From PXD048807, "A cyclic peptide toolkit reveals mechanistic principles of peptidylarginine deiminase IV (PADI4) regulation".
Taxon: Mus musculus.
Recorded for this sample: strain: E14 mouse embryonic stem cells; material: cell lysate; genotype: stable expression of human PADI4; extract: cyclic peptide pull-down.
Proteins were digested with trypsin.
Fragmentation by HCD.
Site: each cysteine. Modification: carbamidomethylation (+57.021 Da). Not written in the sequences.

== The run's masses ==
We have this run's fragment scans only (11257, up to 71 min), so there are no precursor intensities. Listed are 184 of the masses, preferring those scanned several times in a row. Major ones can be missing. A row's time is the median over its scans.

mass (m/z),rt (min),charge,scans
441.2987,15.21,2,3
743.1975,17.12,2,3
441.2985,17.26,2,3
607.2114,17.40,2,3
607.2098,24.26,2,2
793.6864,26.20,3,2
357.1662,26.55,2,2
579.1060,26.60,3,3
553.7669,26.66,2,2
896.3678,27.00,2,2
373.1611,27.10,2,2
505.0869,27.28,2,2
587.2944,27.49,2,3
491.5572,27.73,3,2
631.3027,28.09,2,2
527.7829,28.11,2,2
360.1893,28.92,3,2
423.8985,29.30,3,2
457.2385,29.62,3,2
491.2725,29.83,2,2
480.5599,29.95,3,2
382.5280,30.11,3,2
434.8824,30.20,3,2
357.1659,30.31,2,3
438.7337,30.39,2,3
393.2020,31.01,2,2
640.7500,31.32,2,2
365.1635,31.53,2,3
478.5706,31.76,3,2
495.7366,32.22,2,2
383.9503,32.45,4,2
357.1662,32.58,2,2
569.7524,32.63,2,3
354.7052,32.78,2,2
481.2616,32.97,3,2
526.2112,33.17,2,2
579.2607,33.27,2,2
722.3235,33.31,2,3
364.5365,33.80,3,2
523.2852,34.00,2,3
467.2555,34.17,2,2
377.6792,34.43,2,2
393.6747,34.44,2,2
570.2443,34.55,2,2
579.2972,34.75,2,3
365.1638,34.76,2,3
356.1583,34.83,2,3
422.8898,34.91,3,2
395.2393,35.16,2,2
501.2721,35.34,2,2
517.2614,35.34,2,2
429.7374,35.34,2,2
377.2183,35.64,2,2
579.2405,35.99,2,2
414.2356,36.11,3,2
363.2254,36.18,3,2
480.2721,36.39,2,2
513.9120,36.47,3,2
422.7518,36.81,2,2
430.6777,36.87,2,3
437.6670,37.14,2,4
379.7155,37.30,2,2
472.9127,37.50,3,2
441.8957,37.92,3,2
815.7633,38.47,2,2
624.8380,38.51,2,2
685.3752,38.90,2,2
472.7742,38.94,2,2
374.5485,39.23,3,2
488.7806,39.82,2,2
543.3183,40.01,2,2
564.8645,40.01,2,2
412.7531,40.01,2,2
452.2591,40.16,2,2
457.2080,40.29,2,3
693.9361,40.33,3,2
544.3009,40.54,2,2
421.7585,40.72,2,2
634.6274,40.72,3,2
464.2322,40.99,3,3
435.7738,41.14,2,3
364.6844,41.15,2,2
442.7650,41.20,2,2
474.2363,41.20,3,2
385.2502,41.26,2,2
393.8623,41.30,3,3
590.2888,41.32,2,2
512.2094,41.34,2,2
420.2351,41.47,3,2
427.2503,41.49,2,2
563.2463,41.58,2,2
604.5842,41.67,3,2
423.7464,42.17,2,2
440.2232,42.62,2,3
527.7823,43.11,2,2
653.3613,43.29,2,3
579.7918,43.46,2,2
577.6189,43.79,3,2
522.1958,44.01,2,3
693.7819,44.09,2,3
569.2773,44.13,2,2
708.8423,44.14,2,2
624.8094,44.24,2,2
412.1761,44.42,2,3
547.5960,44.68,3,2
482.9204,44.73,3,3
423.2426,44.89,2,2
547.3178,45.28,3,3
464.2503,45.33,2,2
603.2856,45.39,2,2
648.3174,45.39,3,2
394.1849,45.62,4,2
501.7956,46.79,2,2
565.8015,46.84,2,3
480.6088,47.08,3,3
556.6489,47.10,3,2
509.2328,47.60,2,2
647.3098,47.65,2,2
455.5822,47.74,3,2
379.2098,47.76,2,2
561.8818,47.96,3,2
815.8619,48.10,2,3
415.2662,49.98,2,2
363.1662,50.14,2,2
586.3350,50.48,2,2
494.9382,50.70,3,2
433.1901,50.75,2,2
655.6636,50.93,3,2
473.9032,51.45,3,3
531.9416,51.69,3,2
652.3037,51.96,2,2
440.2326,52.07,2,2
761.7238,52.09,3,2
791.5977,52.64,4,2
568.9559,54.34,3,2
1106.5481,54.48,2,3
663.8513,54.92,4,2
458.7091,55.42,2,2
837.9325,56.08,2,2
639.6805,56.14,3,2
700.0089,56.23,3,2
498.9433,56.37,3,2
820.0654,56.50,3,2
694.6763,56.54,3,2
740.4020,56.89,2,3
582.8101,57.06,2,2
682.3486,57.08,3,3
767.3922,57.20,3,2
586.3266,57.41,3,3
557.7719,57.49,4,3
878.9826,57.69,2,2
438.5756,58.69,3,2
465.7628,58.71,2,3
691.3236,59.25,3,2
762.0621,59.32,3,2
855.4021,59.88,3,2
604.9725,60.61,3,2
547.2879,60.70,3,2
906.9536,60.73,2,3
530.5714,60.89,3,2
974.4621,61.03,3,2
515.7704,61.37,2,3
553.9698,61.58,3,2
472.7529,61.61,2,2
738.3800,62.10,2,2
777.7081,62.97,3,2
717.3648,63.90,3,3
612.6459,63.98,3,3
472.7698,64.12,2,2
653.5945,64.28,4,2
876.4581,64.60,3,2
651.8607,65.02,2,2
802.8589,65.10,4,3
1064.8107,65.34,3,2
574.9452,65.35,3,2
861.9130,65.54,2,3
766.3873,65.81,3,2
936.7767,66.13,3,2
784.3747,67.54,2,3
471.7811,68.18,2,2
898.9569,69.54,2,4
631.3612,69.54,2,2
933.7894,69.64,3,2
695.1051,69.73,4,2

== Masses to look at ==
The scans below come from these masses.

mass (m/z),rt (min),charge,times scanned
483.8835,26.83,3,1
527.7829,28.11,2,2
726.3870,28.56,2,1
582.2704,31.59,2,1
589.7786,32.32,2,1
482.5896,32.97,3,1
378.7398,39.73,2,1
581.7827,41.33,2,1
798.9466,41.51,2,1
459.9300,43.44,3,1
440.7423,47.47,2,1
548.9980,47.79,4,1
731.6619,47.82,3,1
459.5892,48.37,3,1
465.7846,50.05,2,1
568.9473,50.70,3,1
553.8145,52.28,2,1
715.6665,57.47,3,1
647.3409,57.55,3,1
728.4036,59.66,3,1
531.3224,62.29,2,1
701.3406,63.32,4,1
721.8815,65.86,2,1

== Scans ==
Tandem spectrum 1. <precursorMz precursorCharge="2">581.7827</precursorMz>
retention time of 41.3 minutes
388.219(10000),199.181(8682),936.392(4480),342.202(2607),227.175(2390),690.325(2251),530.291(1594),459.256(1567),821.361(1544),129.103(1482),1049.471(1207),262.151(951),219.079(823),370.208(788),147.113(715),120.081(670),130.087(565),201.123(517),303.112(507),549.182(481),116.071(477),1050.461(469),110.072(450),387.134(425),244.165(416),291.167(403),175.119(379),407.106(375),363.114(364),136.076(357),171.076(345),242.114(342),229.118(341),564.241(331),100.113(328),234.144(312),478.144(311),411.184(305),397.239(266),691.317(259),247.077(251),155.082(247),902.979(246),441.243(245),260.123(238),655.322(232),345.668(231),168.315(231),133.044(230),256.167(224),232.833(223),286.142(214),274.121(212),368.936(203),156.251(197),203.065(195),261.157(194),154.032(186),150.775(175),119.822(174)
Peaks accounted for:
- 147.113: y_1 +K
- 234.144: y_2 +S
- 291.167: y_3 +G
- 388.219: y_4 +P
- 459.256: y_5 +A
- 530.291: y_6 +A
- 690.325: y_7 +C
- 345.668: y_7(2+)
- 821.361: y_8 +M
- 411.184: y_8(2+)
- 936.392: y_9 +D
- 1049.471: y_10 +L
- 227.175: b_2 +IL
- 342.202: b_3 +D
- 129.103: y_1-H2O
- 130.087: y_1-NH3
- 370.208: y_4-H2O
- 441.243: y_5-H2O
- 199.181: a_2
- 155.082: PG internal
- 201.123: LD-CO internal
- 219.079: DM-CO internal
- 229.118: LD internal
- 242.114: PGS internal
- 247.077: DM internal
- 303.112: CAA internal
- 363.114: MCA internal
- 407.106: DMC internal
- 478.144: DMCA internal
- 133.044: Imm-C(cam)
Best candidate: ILDMCAAPGSK [high]

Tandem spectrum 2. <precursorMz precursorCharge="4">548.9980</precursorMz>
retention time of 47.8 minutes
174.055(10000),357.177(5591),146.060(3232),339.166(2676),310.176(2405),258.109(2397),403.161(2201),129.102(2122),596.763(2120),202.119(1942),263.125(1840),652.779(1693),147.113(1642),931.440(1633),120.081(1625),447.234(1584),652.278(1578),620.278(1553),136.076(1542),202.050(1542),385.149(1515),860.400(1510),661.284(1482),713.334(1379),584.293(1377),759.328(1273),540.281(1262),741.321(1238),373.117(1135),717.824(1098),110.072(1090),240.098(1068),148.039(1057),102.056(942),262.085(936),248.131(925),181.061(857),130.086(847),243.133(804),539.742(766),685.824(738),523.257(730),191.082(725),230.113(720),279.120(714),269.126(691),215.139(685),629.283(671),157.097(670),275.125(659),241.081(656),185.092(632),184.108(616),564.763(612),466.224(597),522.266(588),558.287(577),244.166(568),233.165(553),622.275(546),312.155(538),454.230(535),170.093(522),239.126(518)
Peaks accounted for:
- 147.113: y_1 +K
- 310.176: y_2 +Y
- 447.234: y_3 +H
- 584.293: y_4 +H
- 713.334: y_5 +E
- 860.400: y_6 +F
- 931.440: y_7 +A
- 466.224: y_7(2+)
- 539.742: y_8(2+) +M(+15.99)
- 596.763: y_9(2+) +N
- 661.284: y_10(2+) +E
- 717.824: y_11(2+) +L
- 258.109: b_2 +QE
- 357.177: b_3 +V
- 454.230: b_4 +P
- 759.328: b_6 +SW(+31.99)
- 129.102: y_1-H2O
- 130.086: y_1-NH3
- 564.763: y_9-CH4SO(2+)
- 629.283: y_10-CH4SO(2+)
- 652.278: y_10-H2O(2+)
- 685.824: y_11-CH4SO(2+)
- 240.098: b_2-H2O
- 241.081: b_2-NH3
- 339.166: b_3-H2O
- 741.321: b_6-H2O
- 230.113: a_2
- 157.097: PS-CO internal
- 185.092: PS internal
- 215.139: LE-CO internal
- 243.133: LE internal
- 262.085: NM(+15.99) internal
- 275.125: HH internal
- 385.149: PSW(+31.99)-H2O internal
- 403.161: PSW(+31.99) internal
- 102.056: Imm-E
- 110.072: Imm-H
- 120.081: Imm-F
- 136.076: Imm-Y
- 652.779: y_10-H2O(2+) M+1
Best candidate: QEVPSW(+31.99)LENM(+15.99)AFEHHYK [fairly high]

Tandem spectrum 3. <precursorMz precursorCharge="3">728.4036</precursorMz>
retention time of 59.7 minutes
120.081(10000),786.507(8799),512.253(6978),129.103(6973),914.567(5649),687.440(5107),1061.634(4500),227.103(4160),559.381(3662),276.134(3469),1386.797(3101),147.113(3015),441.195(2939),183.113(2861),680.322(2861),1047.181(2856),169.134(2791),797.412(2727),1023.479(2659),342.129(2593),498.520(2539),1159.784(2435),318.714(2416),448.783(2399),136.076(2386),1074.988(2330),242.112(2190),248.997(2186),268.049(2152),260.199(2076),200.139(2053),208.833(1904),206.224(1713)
Peaks accounted for:
- 147.113: y_1 +K
- 260.199: y_2 +L
- 559.381: y_5 +SLV
- 687.440: y_6 +Q
- 786.507: y_7 +V
- 914.567: y_8 +Q
- 1061.634: y_9 +F
- 1386.797: y_12 +PEV
- 441.195: b_4
- 512.253: b_9(2+)
- 129.103: y_1-H2O
- 448.783: y_8-H2O(2+)
- 169.134: a_2
- 227.103: PE internal
- 276.134: FQ internal
- 342.129: PED internal
- 120.081: Imm-F
Best candidate: VPEDLKDPEVFQVQSLVLK [high]

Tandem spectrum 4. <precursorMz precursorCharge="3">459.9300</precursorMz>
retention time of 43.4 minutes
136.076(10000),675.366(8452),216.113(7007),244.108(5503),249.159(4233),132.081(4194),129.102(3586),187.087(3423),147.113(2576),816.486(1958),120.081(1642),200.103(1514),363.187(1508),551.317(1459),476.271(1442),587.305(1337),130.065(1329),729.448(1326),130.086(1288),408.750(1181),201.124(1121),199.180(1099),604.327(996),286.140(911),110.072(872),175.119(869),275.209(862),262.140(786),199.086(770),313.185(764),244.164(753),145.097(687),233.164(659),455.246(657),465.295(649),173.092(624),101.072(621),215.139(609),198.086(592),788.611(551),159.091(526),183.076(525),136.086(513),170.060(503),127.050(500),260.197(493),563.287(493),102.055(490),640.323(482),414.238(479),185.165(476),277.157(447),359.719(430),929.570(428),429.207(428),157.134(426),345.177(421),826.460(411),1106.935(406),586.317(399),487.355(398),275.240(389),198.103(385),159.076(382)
Peaks accounted for:
- 147.113: y_1 +K
- 275.209: y_2 +K
- 487.355: y_4 +VL
- 729.448: y_7 +GGQ
- 816.486: y_8 +S
- 408.750: y_8(2+)
- 929.570: y_9 +L
- 465.295: y_9(2+)
- 551.317: y_11(2+) +GD
- 277.157: b_2 +YL
- 129.102: y_1-H2O
- 130.086: y_1-NH3
- 249.159: a_2
- 286.140: LGD internal
- 101.072: Imm-Q
- 136.076: Imm-Y
Best candidate: YLGDLSGGQVLKK [high]

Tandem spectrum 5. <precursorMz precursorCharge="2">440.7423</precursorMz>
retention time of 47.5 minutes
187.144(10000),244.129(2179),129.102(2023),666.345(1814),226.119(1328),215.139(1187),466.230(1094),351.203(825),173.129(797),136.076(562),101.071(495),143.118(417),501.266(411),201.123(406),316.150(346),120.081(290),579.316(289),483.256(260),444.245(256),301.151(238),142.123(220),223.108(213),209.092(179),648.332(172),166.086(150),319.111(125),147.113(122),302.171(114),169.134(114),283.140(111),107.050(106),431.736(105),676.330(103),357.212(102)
Peaks accounted for:
- 166.086: y_1 +F
- 223.108: y_2 +G
- 351.203: y_3 +K
- 466.230: y_4 +D
- 579.316: y_5 +I
- 666.345: y_6 +S
- 215.139: b_2 +TL
- 302.171: b_3 +S
- 648.332: y_6-H2O
- 187.144: a_2
- 431.736: precursor-H2O(2+)
- 173.129: LS-CO internal
- 201.123: LS internal
- 244.129: DK internal
- 301.151: DKG internal
- 316.150: SID internal
- 357.212: IDK internal
- 444.245: SIDK internal
- 120.081: Imm-F
Best candidate: TLSIDKGF [high]

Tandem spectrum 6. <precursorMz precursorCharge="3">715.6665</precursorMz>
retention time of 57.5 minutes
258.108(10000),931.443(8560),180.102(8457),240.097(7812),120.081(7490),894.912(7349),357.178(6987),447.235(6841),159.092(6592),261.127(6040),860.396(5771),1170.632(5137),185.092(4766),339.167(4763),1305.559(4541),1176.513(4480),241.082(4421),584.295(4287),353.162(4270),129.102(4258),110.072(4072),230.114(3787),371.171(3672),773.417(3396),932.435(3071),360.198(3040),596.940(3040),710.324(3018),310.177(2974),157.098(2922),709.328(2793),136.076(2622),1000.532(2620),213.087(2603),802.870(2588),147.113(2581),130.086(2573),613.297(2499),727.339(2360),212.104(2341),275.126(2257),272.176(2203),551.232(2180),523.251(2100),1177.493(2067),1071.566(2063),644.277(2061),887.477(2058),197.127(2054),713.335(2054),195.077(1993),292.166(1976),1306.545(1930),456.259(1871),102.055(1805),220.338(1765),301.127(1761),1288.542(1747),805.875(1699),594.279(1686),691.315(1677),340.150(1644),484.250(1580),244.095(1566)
Against scan 2, this peptide measures about 47.99 Da lighter. The peaks in common include that scan's b_3, y_1, y_2, y_3, y_4, y_5, y_6 and y_7.
Peaks accounted for:
- 147.113: y_1 +K
- 310.177: y_2 +Y
- 447.235: y_3 +H
- 584.295: y_4 +H
- 713.335: y_5 +E
- 860.396: y_6 +F
- 931.443: y_7 +A
- 1176.513: y_9 +NM
- 1305.559: y_10 +E
- 802.870: y_12(2+) +WL
- 894.912: y_14(2+) +PS
- 596.940: y_14(3+)
- 258.108: b_2 +QE
- 357.178: b_3 +V
- 727.339: b_6 +PSW
- 129.102: y_1-H2O
- 130.086: y_1-NH3
- 292.166: y_2-H2O
- 1288.542: y_10-NH3
- 644.277: y_10-H2O(2+)
- 240.097: b_2-H2O
- 241.082: b_2-NH3
- 339.167: b_3-H2O
- 340.150: b_3-NH3
- 523.251: b_5-H2O
- 709.328: b_6-H2O
- 710.324: b_6-NH3
- 230.114: a_2
- 157.098: PS-CO internal
- 185.092: PS internal
- 197.127: VP internal
- 244.095: EN internal
- 275.126: HH internal
- 301.127: HY internal
- 353.162: PSW-H2O internal
- 371.171: PSW internal
- 551.232: FEHH internal
- 613.297: PSWLE internal
- 102.055: Imm-E
- 110.072: Imm-H
- 120.081: Imm-F
- 136.076: Imm-Y
- 159.092: Imm-W
Best candidate: QEVPSWLENMAFEHHYK [high]

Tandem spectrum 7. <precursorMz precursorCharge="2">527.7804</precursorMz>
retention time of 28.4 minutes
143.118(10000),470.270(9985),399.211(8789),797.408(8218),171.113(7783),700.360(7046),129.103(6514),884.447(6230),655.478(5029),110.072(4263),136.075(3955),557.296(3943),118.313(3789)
Peaks accounted for:
- 470.270: y_4
- 700.360: y_6 +TE
- 797.408: y_7 +P
- 399.211: y_7(2+)
- 884.447: y_8 +S
- 171.113: b_2 +AV
- 143.118: a_2
Best candidate: AVSPTEPTPR [fairly high]

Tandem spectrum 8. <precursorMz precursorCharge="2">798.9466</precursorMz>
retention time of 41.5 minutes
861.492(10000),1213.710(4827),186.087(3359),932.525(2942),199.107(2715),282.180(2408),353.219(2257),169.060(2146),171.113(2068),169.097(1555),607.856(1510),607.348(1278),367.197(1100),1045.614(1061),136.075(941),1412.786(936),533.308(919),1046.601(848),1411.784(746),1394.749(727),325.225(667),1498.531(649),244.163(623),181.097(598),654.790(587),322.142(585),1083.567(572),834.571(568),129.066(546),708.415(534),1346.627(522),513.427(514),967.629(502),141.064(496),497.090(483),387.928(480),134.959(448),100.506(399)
Peaks accounted for:
- 861.492: y_9
- 932.525: y_10 +A
- 1045.614: y_11 +L
- 1213.710: y_13 +PA
- 607.348: y_13(2+)
- 1411.784: y_15 +PT
- 186.087: b_2 +GQ
- 169.060: b_2-NH3
- 169.097: PA internal
- 171.113: PT-CO internal
- 181.097: PT-H2O internal
- 199.107: PT internal
- 282.180: PAL internal
- 353.219: PALA internal
- 367.197: PTPA internal
- 533.308: PAPAPV internal
- 1412.786: y_15 M+1
Best candidate: GQPTPALAPGPAPAPVR [fairly high]

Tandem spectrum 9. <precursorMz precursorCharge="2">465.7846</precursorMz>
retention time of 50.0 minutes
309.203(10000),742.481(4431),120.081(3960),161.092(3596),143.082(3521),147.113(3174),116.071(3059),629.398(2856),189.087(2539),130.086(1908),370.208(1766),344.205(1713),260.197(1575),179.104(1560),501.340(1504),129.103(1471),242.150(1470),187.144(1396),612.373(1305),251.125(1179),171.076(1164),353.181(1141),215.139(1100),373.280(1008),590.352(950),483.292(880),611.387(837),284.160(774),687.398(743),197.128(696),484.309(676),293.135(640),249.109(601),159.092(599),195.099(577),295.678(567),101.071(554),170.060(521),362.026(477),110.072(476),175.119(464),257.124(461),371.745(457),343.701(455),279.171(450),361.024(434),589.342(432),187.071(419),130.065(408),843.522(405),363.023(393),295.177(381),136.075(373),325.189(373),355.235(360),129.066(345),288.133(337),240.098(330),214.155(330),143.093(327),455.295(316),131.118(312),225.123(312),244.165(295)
Peaks accounted for:
- 147.113: y_1 +K
- 260.197: y_2 +L
- 373.280: y_3 +L
- 501.340: y_4 +Q
- 629.398: y_5 +Q
- 742.481: y_6 +L
- 371.745: y_6(2+)
- 843.522: y_7 +T
- 189.087: b_2 +ST
- 129.103: y_1-H2O
- 130.086: y_1-NH3
- 484.309: y_4-NH3
- 612.373: y_5-NH3
- 171.076: b_2-H2O
- 284.160: b_3-H2O
- 161.092: a_2
- 355.235: QLL internal
- 370.208: LQQ internal
- 483.292: LQQL internal
- 101.071: Imm-Q
Best candidate: STLQQLLK [high]

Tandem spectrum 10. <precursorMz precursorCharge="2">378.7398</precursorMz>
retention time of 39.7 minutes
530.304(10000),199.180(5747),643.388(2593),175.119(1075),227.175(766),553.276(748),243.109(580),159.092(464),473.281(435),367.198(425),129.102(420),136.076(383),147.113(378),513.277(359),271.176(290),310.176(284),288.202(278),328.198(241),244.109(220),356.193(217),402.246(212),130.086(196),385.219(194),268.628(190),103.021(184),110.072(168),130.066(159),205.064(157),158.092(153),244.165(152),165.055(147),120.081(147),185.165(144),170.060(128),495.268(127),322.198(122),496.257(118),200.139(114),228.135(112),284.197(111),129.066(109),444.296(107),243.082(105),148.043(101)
Peaks accounted for:
- 175.119: y_1 +R
- 288.202: y_2 +I
- 402.246: y_3 +N
- 473.281: y_4 +A
- 530.304: y_5 +G
- 643.388: y_6 +L
- 322.198: y_6(2+)
- 227.175: b_2 +LL
- 284.197: b_3 +G
- 158.092: y_1-NH3
- 271.176: y_2-NH3
- 385.219: y_3-NH3
- 513.277: y_5-NH3
- 199.180: a_2
- 129.066: GA internal
- 200.139: NI-CO internal
- 228.135: NI internal
- 243.109: GAN internal
- 356.193: LGAN internal
Best candidate: LLGANIR [high]

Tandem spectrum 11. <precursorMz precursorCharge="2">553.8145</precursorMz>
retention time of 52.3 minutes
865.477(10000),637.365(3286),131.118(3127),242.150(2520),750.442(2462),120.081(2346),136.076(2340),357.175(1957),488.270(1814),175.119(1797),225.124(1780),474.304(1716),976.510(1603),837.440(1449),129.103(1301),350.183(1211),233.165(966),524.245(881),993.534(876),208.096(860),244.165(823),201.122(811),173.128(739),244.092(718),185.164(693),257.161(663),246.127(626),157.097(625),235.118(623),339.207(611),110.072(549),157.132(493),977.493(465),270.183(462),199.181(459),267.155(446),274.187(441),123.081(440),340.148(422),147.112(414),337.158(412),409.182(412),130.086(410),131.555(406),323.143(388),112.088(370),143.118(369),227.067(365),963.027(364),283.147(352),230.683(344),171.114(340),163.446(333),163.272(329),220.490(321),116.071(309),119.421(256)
Peaks accounted for:
- 175.119: y_1 +R
- 274.187: y_2 +V
- 474.304: y_4 +SI
- 637.365: y_5 +Y
- 865.477: y_7 +DL
- 993.534: y_8 +Q
- 242.150: b_2 +LQ
- 357.175: b_3 +D
- 257.161: y_2-NH3
- 976.510: y_8-NH3
- 488.270: y_8-H2O(2+)
- 225.124: b_2-NH3
- 340.148: b_3-NH3
- 173.128: SI-CO internal
- 201.122: SI internal
- 244.092: QD internal
- 112.088: Imm-R-NH3
- 136.076: Imm-Y
Best candidate: LQDLYSIVR [high]

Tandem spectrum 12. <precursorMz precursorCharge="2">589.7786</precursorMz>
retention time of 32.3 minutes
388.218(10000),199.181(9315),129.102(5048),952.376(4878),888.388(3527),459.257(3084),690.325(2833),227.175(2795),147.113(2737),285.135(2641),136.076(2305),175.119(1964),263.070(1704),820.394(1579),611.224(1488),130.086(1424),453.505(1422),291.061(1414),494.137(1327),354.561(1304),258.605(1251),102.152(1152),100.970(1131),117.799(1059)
Against scan 1, this peptide measures about 15.99 Da heavier. Shared peaks include that scan's b_2, y_1, y_4, y_5 and y_7. Moved by the same mass: that scan's y_9 to 952.376.
Peaks accounted for:
- 147.113: y_1 +K
- 388.218: y_4 +PGS
- 459.257: y_5 +A
- 690.325: y_7 +CA
- 952.376: y_9 +DM(+15.99)
- 227.175: b_2 +IL
- 888.388: b_8
- 129.102: y_1-H2O
- 130.086: y_1-NH3
- 199.181: a_2
- 263.070: DM(+15.99) internal
- 494.137: DM(+15.99)CA internal
Best candidate: ILDM(+15.99)CAAPGSK [high]

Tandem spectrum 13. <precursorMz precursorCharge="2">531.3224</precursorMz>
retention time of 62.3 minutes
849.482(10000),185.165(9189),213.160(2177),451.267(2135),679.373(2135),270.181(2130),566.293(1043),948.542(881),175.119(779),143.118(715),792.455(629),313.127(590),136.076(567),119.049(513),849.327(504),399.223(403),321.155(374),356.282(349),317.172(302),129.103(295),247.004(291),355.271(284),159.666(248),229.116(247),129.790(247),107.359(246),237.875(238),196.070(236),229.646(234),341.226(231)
Peaks accounted for:
- 175.119: y_1 +R
- 451.267: y_3 +LY
- 566.293: y_4 +D
- 679.373: y_5 +L
- 792.455: y_6 +L
- 849.482: y_7 +G
- 948.542: y_8 +V
- 213.160: b_2 +LV
- 270.181: b_3 +G
- 321.155: y_2-NH3
- 185.165: a_2
- 399.223: GLLD internal
- 136.076: Imm-Y
Best candidate: LVGLLDLYR [high]

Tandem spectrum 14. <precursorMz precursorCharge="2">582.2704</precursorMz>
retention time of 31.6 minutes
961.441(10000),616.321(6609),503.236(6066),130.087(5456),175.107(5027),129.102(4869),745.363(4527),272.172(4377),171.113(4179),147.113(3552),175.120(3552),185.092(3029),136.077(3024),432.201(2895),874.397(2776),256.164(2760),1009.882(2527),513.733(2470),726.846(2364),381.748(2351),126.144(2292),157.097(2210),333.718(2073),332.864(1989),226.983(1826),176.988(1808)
Peaks accounted for:
- 175.120: y_1 +R
- 272.172: y_2 +P
- 432.201: y_3 +C
- 503.236: y_4 +A
- 616.321: y_5 +L
- 745.363: y_6 +E
- 874.397: y_7 +E
- 961.441: y_8 +S
- 185.092: b_2-H2O
- 175.107: a_2
Best candidate: TTSEELACPR [high]

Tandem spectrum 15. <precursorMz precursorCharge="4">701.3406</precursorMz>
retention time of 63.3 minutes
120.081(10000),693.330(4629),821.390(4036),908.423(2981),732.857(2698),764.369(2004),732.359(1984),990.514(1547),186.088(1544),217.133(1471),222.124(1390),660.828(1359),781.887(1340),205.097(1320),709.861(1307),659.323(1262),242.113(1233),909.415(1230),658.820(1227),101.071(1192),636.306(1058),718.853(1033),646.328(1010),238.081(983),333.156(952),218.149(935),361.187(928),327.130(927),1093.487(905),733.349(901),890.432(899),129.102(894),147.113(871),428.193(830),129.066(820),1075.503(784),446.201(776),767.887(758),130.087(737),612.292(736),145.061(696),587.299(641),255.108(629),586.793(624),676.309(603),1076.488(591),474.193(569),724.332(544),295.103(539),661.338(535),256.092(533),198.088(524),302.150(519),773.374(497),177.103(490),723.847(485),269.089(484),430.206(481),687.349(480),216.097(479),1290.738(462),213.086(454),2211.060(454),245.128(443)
Peaks accounted for:
- 147.113: y_1 +K
- 218.149: y_2 +A
- 636.306: y_5 +NNW(+3.99)
- 693.330: y_6 +G
- 764.369: y_7 +A
- 821.390: y_8 +G
- 908.423: y_9 +S
- 1093.487: y_11 +GQ
- 145.061: b_2 +SG
- 242.113: b_3 +P
- 446.201: b_5 +FG
- 687.349: b_7 +QI
- 990.514: b_9 +FR
- 658.820: b_12(2+) +PDN
- 732.359: b_13(2+) +F
- 781.887: b_14(2+) +V
- 129.102: y_1-H2O
- 130.087: y_1-NH3
- 676.309: y_6-NH3
- 1075.503: y_11-H2O
- 1076.488: y_11-NH3
- 2211.060: y_20-H2O
- 428.193: b_5-H2O
- 723.847: b_13-NH3(2+)
- 773.374: b_14-NH3(2+)
- 129.066: GA internal
- 177.103: FG-CO internal
- 186.088: GQ internal
- 198.088: QS-H2O internal
- 205.097: FG internal
- 213.086: PD internal
- 216.097: QS internal
- 217.133: PF-CO internal
- 245.128: PF internal
- 302.150: GPF internal
- 327.130: PDN internal
- 333.156: FGQ internal
- 361.187: NFV internal
- 430.206: PFGQ internal
- 101.071: Imm-Q
- 120.081: Imm-F
- 659.323: b_12(2+) M+1
- 732.857: b_13(2+) M+1
Best candidate: SGPFGQIFRPDNFVFGQSGAGNNW(+3.99)AK [fairly high]

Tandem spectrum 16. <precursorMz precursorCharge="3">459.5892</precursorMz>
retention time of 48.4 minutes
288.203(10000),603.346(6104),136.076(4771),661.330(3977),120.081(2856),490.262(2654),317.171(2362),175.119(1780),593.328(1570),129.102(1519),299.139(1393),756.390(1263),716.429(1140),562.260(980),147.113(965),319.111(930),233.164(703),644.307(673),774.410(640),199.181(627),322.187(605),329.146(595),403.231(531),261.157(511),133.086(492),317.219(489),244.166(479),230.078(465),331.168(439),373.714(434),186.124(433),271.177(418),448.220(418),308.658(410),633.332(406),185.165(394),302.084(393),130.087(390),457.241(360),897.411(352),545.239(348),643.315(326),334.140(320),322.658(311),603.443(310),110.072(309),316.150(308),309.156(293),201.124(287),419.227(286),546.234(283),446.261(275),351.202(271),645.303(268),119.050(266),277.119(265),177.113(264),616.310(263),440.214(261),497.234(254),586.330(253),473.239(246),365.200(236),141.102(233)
Peaks accounted for:
- 175.119: y_1 +R
- 288.203: y_2 +I
- 403.231: y_3 +D
- 490.262: y_4 +S
- 603.346: y_5 +L
- 716.429: y_6 +I
- 448.220: b_4
- 562.260: b_5 +N
- 661.330: b_6 +V
- 331.168: b_6(2+)
- 774.410: b_7 +I
- 271.177: y_2-NH3
- 473.239: y_4-NH3
- 545.239: b_5-NH3
- 643.315: b_6-H2O
- 644.307: b_6-NH3
- 322.658: b_6-NH3(2+)
- 633.332: a_6
- 186.124: GK internal
- 201.124: LS internal
- 230.078: DN internal
- 316.150: LSD internal
- 329.146: DNV internal
- 457.241: KDNV internal
- 120.081: Imm-F
Best candidate: FGKDNVILSDIR [high]

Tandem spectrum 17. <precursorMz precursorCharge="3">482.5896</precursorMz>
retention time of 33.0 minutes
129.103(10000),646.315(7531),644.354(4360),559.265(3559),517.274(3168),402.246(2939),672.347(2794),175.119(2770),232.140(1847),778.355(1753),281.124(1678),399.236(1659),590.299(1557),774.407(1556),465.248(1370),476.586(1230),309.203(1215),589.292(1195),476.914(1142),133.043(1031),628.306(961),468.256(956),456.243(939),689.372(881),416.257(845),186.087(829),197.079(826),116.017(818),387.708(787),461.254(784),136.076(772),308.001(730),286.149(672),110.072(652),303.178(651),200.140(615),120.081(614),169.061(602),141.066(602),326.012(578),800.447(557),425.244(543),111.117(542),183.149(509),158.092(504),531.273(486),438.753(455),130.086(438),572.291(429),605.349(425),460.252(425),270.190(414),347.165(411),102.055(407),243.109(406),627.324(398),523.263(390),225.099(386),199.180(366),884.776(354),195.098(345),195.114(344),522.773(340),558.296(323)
Peaks accounted for:
- 175.119: y_1 +R
- 303.178: y_2 +Q
- 402.246: y_3 +V
- 517.274: y_4 +D
- 646.315: y_5 +E
- 774.407: y_6 +K
- 387.708: y_6(2+)
- 270.190: b_2 +RL
- 399.236: b_3 +E
- 559.265: b_4 +C
- 672.347: b_5 +L
- 800.447: b_6 +K
- 465.248: b_7(2+) +E
- 572.291: b_9(2+) +DV
- 158.092: y_1-NH3
- 286.149: y_2-NH3
- 628.306: y_5-H2O
- 456.243: b_7-H2O(2+)
- 627.324: b_10-H2O(2+)
- 531.273: a_4
- 644.354: a_5
- 476.586: precursor-H2O(3+)
- 476.914: precursor-NH3(3+)
- 102.055: Imm-E
- 133.043: Imm-C(cam)
Best candidate: RLECLKEDVQR [high]

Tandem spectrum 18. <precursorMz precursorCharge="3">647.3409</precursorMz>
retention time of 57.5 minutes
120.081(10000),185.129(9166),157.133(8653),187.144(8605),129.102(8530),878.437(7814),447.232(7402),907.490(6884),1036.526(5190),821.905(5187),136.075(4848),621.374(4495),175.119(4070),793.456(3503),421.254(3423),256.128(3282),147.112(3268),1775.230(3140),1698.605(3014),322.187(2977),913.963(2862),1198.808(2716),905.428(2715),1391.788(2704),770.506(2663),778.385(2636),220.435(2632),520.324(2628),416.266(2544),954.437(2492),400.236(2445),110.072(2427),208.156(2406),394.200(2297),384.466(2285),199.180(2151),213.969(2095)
Peaks accounted for:
- 175.119: y_1 +R
- 322.187: y_2 +F
- 421.254: y_3 +V
- 520.324: y_4 +V
- 621.374: y_5 +T
- 793.456: y_7 +AT
- 907.490: y_8 +N
- 1036.526: y_9 +E
- 778.385: y_13(2+)
- 821.905: y_14(2+) +S
- 878.437: y_15(2+) +L
- 913.963: y_16(2+) +A
- 185.129: b_2 +LA
- 157.133: a_2
- 120.081: Imm-F
Best candidate: LALSDFEKENATTVVFR [high]

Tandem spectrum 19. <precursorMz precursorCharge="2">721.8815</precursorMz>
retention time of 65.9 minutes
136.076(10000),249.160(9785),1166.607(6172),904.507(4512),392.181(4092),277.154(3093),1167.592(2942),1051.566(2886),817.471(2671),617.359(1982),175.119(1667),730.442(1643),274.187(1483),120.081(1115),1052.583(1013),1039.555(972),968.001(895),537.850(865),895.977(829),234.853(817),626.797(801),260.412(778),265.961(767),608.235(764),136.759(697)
Peaks accounted for:
- 175.119: y_1 +R
- 274.187: y_2 +V
- 617.359: y_5 +ITE
- 730.442: y_6 +I
- 817.471: y_7 +S
- 904.507: y_8 +S
- 1051.566: y_9 +F
- 1166.607: y_10 +D
- 277.154: b_2 +YL
- 392.181: b_3 +D
- 249.160: a_2
- 120.081: Imm-F
- 136.076: Imm-Y
Best candidate: YLDFSSIITEVR [high]

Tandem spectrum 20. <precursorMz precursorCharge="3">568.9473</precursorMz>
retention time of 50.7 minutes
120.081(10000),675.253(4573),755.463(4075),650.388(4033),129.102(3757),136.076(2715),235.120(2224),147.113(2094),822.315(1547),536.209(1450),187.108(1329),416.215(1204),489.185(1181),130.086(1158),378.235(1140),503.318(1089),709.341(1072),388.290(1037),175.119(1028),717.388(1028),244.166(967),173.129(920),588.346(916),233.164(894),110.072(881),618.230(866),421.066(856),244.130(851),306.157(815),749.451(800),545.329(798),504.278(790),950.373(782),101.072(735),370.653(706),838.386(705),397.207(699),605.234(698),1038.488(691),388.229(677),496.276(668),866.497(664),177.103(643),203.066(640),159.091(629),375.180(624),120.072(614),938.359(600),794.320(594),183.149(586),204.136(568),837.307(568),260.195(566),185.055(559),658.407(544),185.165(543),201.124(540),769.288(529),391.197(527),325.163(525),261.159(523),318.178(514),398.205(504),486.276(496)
Peaks accounted for:
- 147.113: y_1 +K
- 260.195: y_2 +I
- 545.329: y_5 +GEV
- 658.407: y_6 +L
- 755.463: y_7 +P
- 378.235: y_7(2+)
- 489.185: b_4
- 618.230: b_5 +E
- 675.253: b_6 +G
- 822.315: b_7 +F
- 950.373: b_8 +Q
- 129.102: y_1-H2O
- 130.086: y_1-NH3
- 866.497: y_8-NH3
- 794.320: a_7
- 397.207: PLGE internal
- 496.276: PLGEV internal
- 101.072: Imm-Q
- 120.081: Imm-F
Best candidate: RGCDEGFQPLGEVIK [fairly high]

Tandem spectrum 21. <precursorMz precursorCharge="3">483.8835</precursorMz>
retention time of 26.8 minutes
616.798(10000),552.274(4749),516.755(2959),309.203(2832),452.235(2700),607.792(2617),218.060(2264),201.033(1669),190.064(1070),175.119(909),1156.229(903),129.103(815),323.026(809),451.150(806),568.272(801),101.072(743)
Peaks accounted for:
- 175.119: y_1 +R
- 452.235: y_8(2+)
- 516.755: y_9(2+) +E
- 552.274: y_10(2+) +A
- 616.798: y_11(2+) +E
- 218.060: b_2 +GC
- 607.792: y_11-H2O(2+)
- 190.064: a_2
Best candidate: GCEAEADRAEVSR [fairly high]

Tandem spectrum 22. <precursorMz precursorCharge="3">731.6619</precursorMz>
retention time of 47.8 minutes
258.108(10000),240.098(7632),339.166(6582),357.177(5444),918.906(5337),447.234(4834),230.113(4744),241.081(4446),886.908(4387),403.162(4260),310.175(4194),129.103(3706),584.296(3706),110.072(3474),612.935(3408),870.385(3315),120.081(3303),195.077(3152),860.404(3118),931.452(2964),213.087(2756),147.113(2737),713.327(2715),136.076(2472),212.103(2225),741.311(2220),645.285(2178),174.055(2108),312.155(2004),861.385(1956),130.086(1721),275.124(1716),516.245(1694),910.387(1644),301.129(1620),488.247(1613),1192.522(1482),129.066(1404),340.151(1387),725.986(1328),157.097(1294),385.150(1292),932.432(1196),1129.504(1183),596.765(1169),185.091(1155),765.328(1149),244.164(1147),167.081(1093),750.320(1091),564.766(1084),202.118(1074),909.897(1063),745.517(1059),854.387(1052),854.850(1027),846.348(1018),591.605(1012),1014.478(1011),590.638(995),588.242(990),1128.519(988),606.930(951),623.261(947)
Same neutral mass as scan 2, at another charge and at about the same time. The peaks in common include scan 2's y_1, y_2, y_3, y_4, y_5, y_6, y_7 and y_9(2+).
Peaks accounted for:
- 147.113: y_1 +K
- 310.175: y_2 +Y
- 447.234: y_3 +H
- 584.296: y_4 +H
- 713.327: y_5 +E
- 860.404: y_6 +F
- 931.452: y_7 +A
- 1192.522: y_9 +NM(+15.99)
- 596.765: y_9(2+)
- 870.385: y_13(2+)
- 918.906: y_14(2+) +P
- 612.935: y_14(3+)
- 258.108: b_2 +QE
- 357.177: b_3 +V
- 129.103: y_1-H2O
- 130.086: y_1-NH3
- 1014.478: y_8-CH4SO
- 1128.519: y_9-CH4SO
- 564.766: y_9-CH4SO(2+)
- 588.242: y_9-NH3(2+)
- 861.385: y_13-H2O(2+)
- 886.908: y_14-CH4SO(2+)
- 909.897: y_14-H2O(2+)
- 910.387: y_14-NH3(2+)
- 240.098: b_2-H2O
- 241.081: b_2-NH3
- 339.166: b_3-H2O
- 340.151: b_3-NH3
- 741.311: b_6-H2O
- 230.113: a_2
- 725.986: precursor-NH3(3+)
- 157.097: PS-CO internal
- 167.081: PS-H2O internal
- 185.091: PS internal
- 275.124: HH internal
- 301.129: HY internal
- 385.150: PSW(+31.99)-H2O internal
- 403.162: PSW(+31.99) internal
- 516.245: PSW(+31.99)L internal
- 645.285: PSW(+31.99)LE internal
- 110.072: Imm-H
- 120.081: Imm-F
- 136.076: Imm-Y
Best candidate: QEVPSW(+31.99)LENM(+15.99)AFEHHYK [fairly high]

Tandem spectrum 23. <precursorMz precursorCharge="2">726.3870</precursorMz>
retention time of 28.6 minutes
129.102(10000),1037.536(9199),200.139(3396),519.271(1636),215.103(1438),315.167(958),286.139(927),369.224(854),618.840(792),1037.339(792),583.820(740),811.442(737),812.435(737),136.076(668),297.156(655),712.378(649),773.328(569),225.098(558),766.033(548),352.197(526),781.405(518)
Peaks accounted for:
- 369.224: y_3 +PPR
- 712.378: y_6 +QSQ
- 811.442: y_7 +V
- 1037.536: y_9 +PE
- 519.271: y_9(2+)
- 618.840: y_11(2+) +AK
- 215.103: b_2 +VD
- 286.139: b_3 +A
- 352.197: y_3-NH3
- 200.139: AK internal
- 315.167: DAK internal
Best candidate: VDAKPEVQSQPPR via the M+1 peak [fairly high]

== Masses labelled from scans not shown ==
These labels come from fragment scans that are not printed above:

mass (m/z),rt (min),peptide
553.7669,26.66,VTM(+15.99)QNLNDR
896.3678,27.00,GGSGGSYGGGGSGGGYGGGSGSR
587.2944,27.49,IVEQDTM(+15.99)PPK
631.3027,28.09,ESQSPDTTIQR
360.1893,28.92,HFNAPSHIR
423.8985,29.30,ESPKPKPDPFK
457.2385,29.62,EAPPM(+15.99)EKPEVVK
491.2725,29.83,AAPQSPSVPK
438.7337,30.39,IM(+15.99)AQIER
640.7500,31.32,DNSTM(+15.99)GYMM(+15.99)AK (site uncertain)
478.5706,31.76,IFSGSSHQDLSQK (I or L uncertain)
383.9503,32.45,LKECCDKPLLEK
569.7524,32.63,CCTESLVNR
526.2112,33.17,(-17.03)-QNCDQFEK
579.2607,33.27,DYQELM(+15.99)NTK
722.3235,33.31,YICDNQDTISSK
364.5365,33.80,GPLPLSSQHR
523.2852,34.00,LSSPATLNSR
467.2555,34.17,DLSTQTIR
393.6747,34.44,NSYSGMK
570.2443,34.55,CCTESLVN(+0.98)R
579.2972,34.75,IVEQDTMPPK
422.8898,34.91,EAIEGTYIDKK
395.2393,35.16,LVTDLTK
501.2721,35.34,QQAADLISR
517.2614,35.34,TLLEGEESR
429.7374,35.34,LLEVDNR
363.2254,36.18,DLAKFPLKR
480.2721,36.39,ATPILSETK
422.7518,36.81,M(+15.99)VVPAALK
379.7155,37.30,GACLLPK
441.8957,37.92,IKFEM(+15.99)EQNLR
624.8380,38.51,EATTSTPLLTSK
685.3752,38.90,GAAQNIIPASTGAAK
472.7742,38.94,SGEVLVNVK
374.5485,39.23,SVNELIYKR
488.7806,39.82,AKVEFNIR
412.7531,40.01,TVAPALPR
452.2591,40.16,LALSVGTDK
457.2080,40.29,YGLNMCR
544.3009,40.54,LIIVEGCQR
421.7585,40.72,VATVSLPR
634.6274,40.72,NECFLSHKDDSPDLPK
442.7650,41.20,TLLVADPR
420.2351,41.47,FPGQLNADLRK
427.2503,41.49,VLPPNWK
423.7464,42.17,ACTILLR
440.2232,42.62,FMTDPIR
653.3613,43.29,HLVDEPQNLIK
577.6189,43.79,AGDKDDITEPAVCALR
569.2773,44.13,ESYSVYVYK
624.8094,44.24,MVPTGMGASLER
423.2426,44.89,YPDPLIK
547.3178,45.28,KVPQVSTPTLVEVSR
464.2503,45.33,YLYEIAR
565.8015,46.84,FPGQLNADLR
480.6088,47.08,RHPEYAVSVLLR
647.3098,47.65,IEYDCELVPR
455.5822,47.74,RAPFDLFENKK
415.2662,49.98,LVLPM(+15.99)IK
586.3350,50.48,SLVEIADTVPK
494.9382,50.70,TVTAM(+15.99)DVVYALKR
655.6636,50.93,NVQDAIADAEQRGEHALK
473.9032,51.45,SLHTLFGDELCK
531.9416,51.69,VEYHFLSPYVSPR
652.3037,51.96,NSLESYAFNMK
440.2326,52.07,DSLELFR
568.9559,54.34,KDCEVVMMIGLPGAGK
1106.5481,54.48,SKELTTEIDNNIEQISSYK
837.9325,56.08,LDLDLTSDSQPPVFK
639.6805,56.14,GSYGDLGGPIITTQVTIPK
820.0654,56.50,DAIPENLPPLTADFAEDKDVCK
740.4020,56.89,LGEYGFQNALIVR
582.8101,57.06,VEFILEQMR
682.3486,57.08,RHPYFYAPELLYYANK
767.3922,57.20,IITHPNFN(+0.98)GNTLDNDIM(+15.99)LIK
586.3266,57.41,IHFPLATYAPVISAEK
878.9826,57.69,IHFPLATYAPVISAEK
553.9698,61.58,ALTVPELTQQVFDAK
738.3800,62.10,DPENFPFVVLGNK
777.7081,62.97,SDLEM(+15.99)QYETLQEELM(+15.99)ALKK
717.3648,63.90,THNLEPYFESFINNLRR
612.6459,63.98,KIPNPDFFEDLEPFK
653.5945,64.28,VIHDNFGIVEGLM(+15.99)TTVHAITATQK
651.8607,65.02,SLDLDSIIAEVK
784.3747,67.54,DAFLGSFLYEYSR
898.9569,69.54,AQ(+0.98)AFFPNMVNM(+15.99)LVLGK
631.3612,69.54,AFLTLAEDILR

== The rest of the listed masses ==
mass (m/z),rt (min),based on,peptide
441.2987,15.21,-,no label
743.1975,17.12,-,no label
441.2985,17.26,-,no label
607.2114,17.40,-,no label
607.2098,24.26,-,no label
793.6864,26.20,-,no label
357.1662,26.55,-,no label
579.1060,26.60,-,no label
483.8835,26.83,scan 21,GCEAEADRAEVSR
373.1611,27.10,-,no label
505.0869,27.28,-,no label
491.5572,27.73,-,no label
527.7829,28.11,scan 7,AVSPTEPTPR
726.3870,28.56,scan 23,VDAKPEVQSQPPR via the M+1 peak
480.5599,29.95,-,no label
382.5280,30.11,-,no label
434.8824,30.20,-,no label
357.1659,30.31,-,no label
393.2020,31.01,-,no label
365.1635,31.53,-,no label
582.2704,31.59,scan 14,TTSEELACPR
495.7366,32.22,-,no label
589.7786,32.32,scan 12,ILDM(+15.99)CAAPGSK
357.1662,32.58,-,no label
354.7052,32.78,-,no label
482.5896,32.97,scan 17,RLECLKEDVQR
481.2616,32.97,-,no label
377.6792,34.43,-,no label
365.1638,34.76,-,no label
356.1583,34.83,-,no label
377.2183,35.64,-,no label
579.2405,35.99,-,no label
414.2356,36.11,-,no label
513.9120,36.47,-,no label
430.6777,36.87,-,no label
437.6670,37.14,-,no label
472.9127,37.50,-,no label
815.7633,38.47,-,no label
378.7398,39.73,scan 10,LLGANIR
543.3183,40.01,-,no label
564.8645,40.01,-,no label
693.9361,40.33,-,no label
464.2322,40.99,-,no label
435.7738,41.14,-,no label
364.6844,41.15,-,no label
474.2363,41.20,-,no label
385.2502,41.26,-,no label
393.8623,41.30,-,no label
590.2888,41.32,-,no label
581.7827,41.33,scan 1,ILDMCAAPGSK
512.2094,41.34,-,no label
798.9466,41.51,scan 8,GQPTPALAPGPAPAPVR
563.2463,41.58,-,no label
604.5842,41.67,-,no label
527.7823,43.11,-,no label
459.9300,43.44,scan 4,YLGDLSGGQVLKK
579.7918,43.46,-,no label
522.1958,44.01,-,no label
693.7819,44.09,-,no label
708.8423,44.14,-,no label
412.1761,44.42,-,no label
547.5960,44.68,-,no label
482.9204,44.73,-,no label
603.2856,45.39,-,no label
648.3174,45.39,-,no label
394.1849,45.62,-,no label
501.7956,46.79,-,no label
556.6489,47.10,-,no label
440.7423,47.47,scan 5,TLSIDKGF
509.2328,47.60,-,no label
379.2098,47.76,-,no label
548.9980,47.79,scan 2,QEVPSW(+31.99)LENM(+15.99)AFEHHYK
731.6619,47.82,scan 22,QEVPSW(+31.99)LENM(+15.99)AFEHHYK
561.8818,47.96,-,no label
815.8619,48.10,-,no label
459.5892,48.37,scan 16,FGKDNVILSDIR
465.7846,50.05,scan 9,STLQQLLK
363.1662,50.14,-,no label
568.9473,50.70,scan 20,RGCDEGFQPLGEVIK
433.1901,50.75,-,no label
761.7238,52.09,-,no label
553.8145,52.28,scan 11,LQDLYSIVR
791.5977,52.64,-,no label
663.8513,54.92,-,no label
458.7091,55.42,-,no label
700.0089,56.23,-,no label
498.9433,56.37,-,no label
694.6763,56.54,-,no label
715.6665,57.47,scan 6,QEVPSWLENMAFEHHYK
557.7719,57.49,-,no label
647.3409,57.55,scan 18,LALSDFEKENATTVVFR
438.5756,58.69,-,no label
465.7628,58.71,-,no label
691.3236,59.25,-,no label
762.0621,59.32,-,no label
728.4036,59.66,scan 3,VPEDLKDPEVFQVQSLVLK
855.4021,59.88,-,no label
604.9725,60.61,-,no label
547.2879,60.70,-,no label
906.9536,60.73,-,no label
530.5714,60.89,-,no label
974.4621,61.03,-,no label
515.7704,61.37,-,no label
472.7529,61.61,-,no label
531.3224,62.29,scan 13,LVGLLDLYR
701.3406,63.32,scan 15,SGPFGQIFRPDNFVFGQSGAGNNW(+3.99)AK
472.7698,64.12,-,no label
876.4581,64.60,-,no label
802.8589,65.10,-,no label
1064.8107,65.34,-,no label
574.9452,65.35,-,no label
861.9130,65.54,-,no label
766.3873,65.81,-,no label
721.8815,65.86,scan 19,YLDFSSIITEVR
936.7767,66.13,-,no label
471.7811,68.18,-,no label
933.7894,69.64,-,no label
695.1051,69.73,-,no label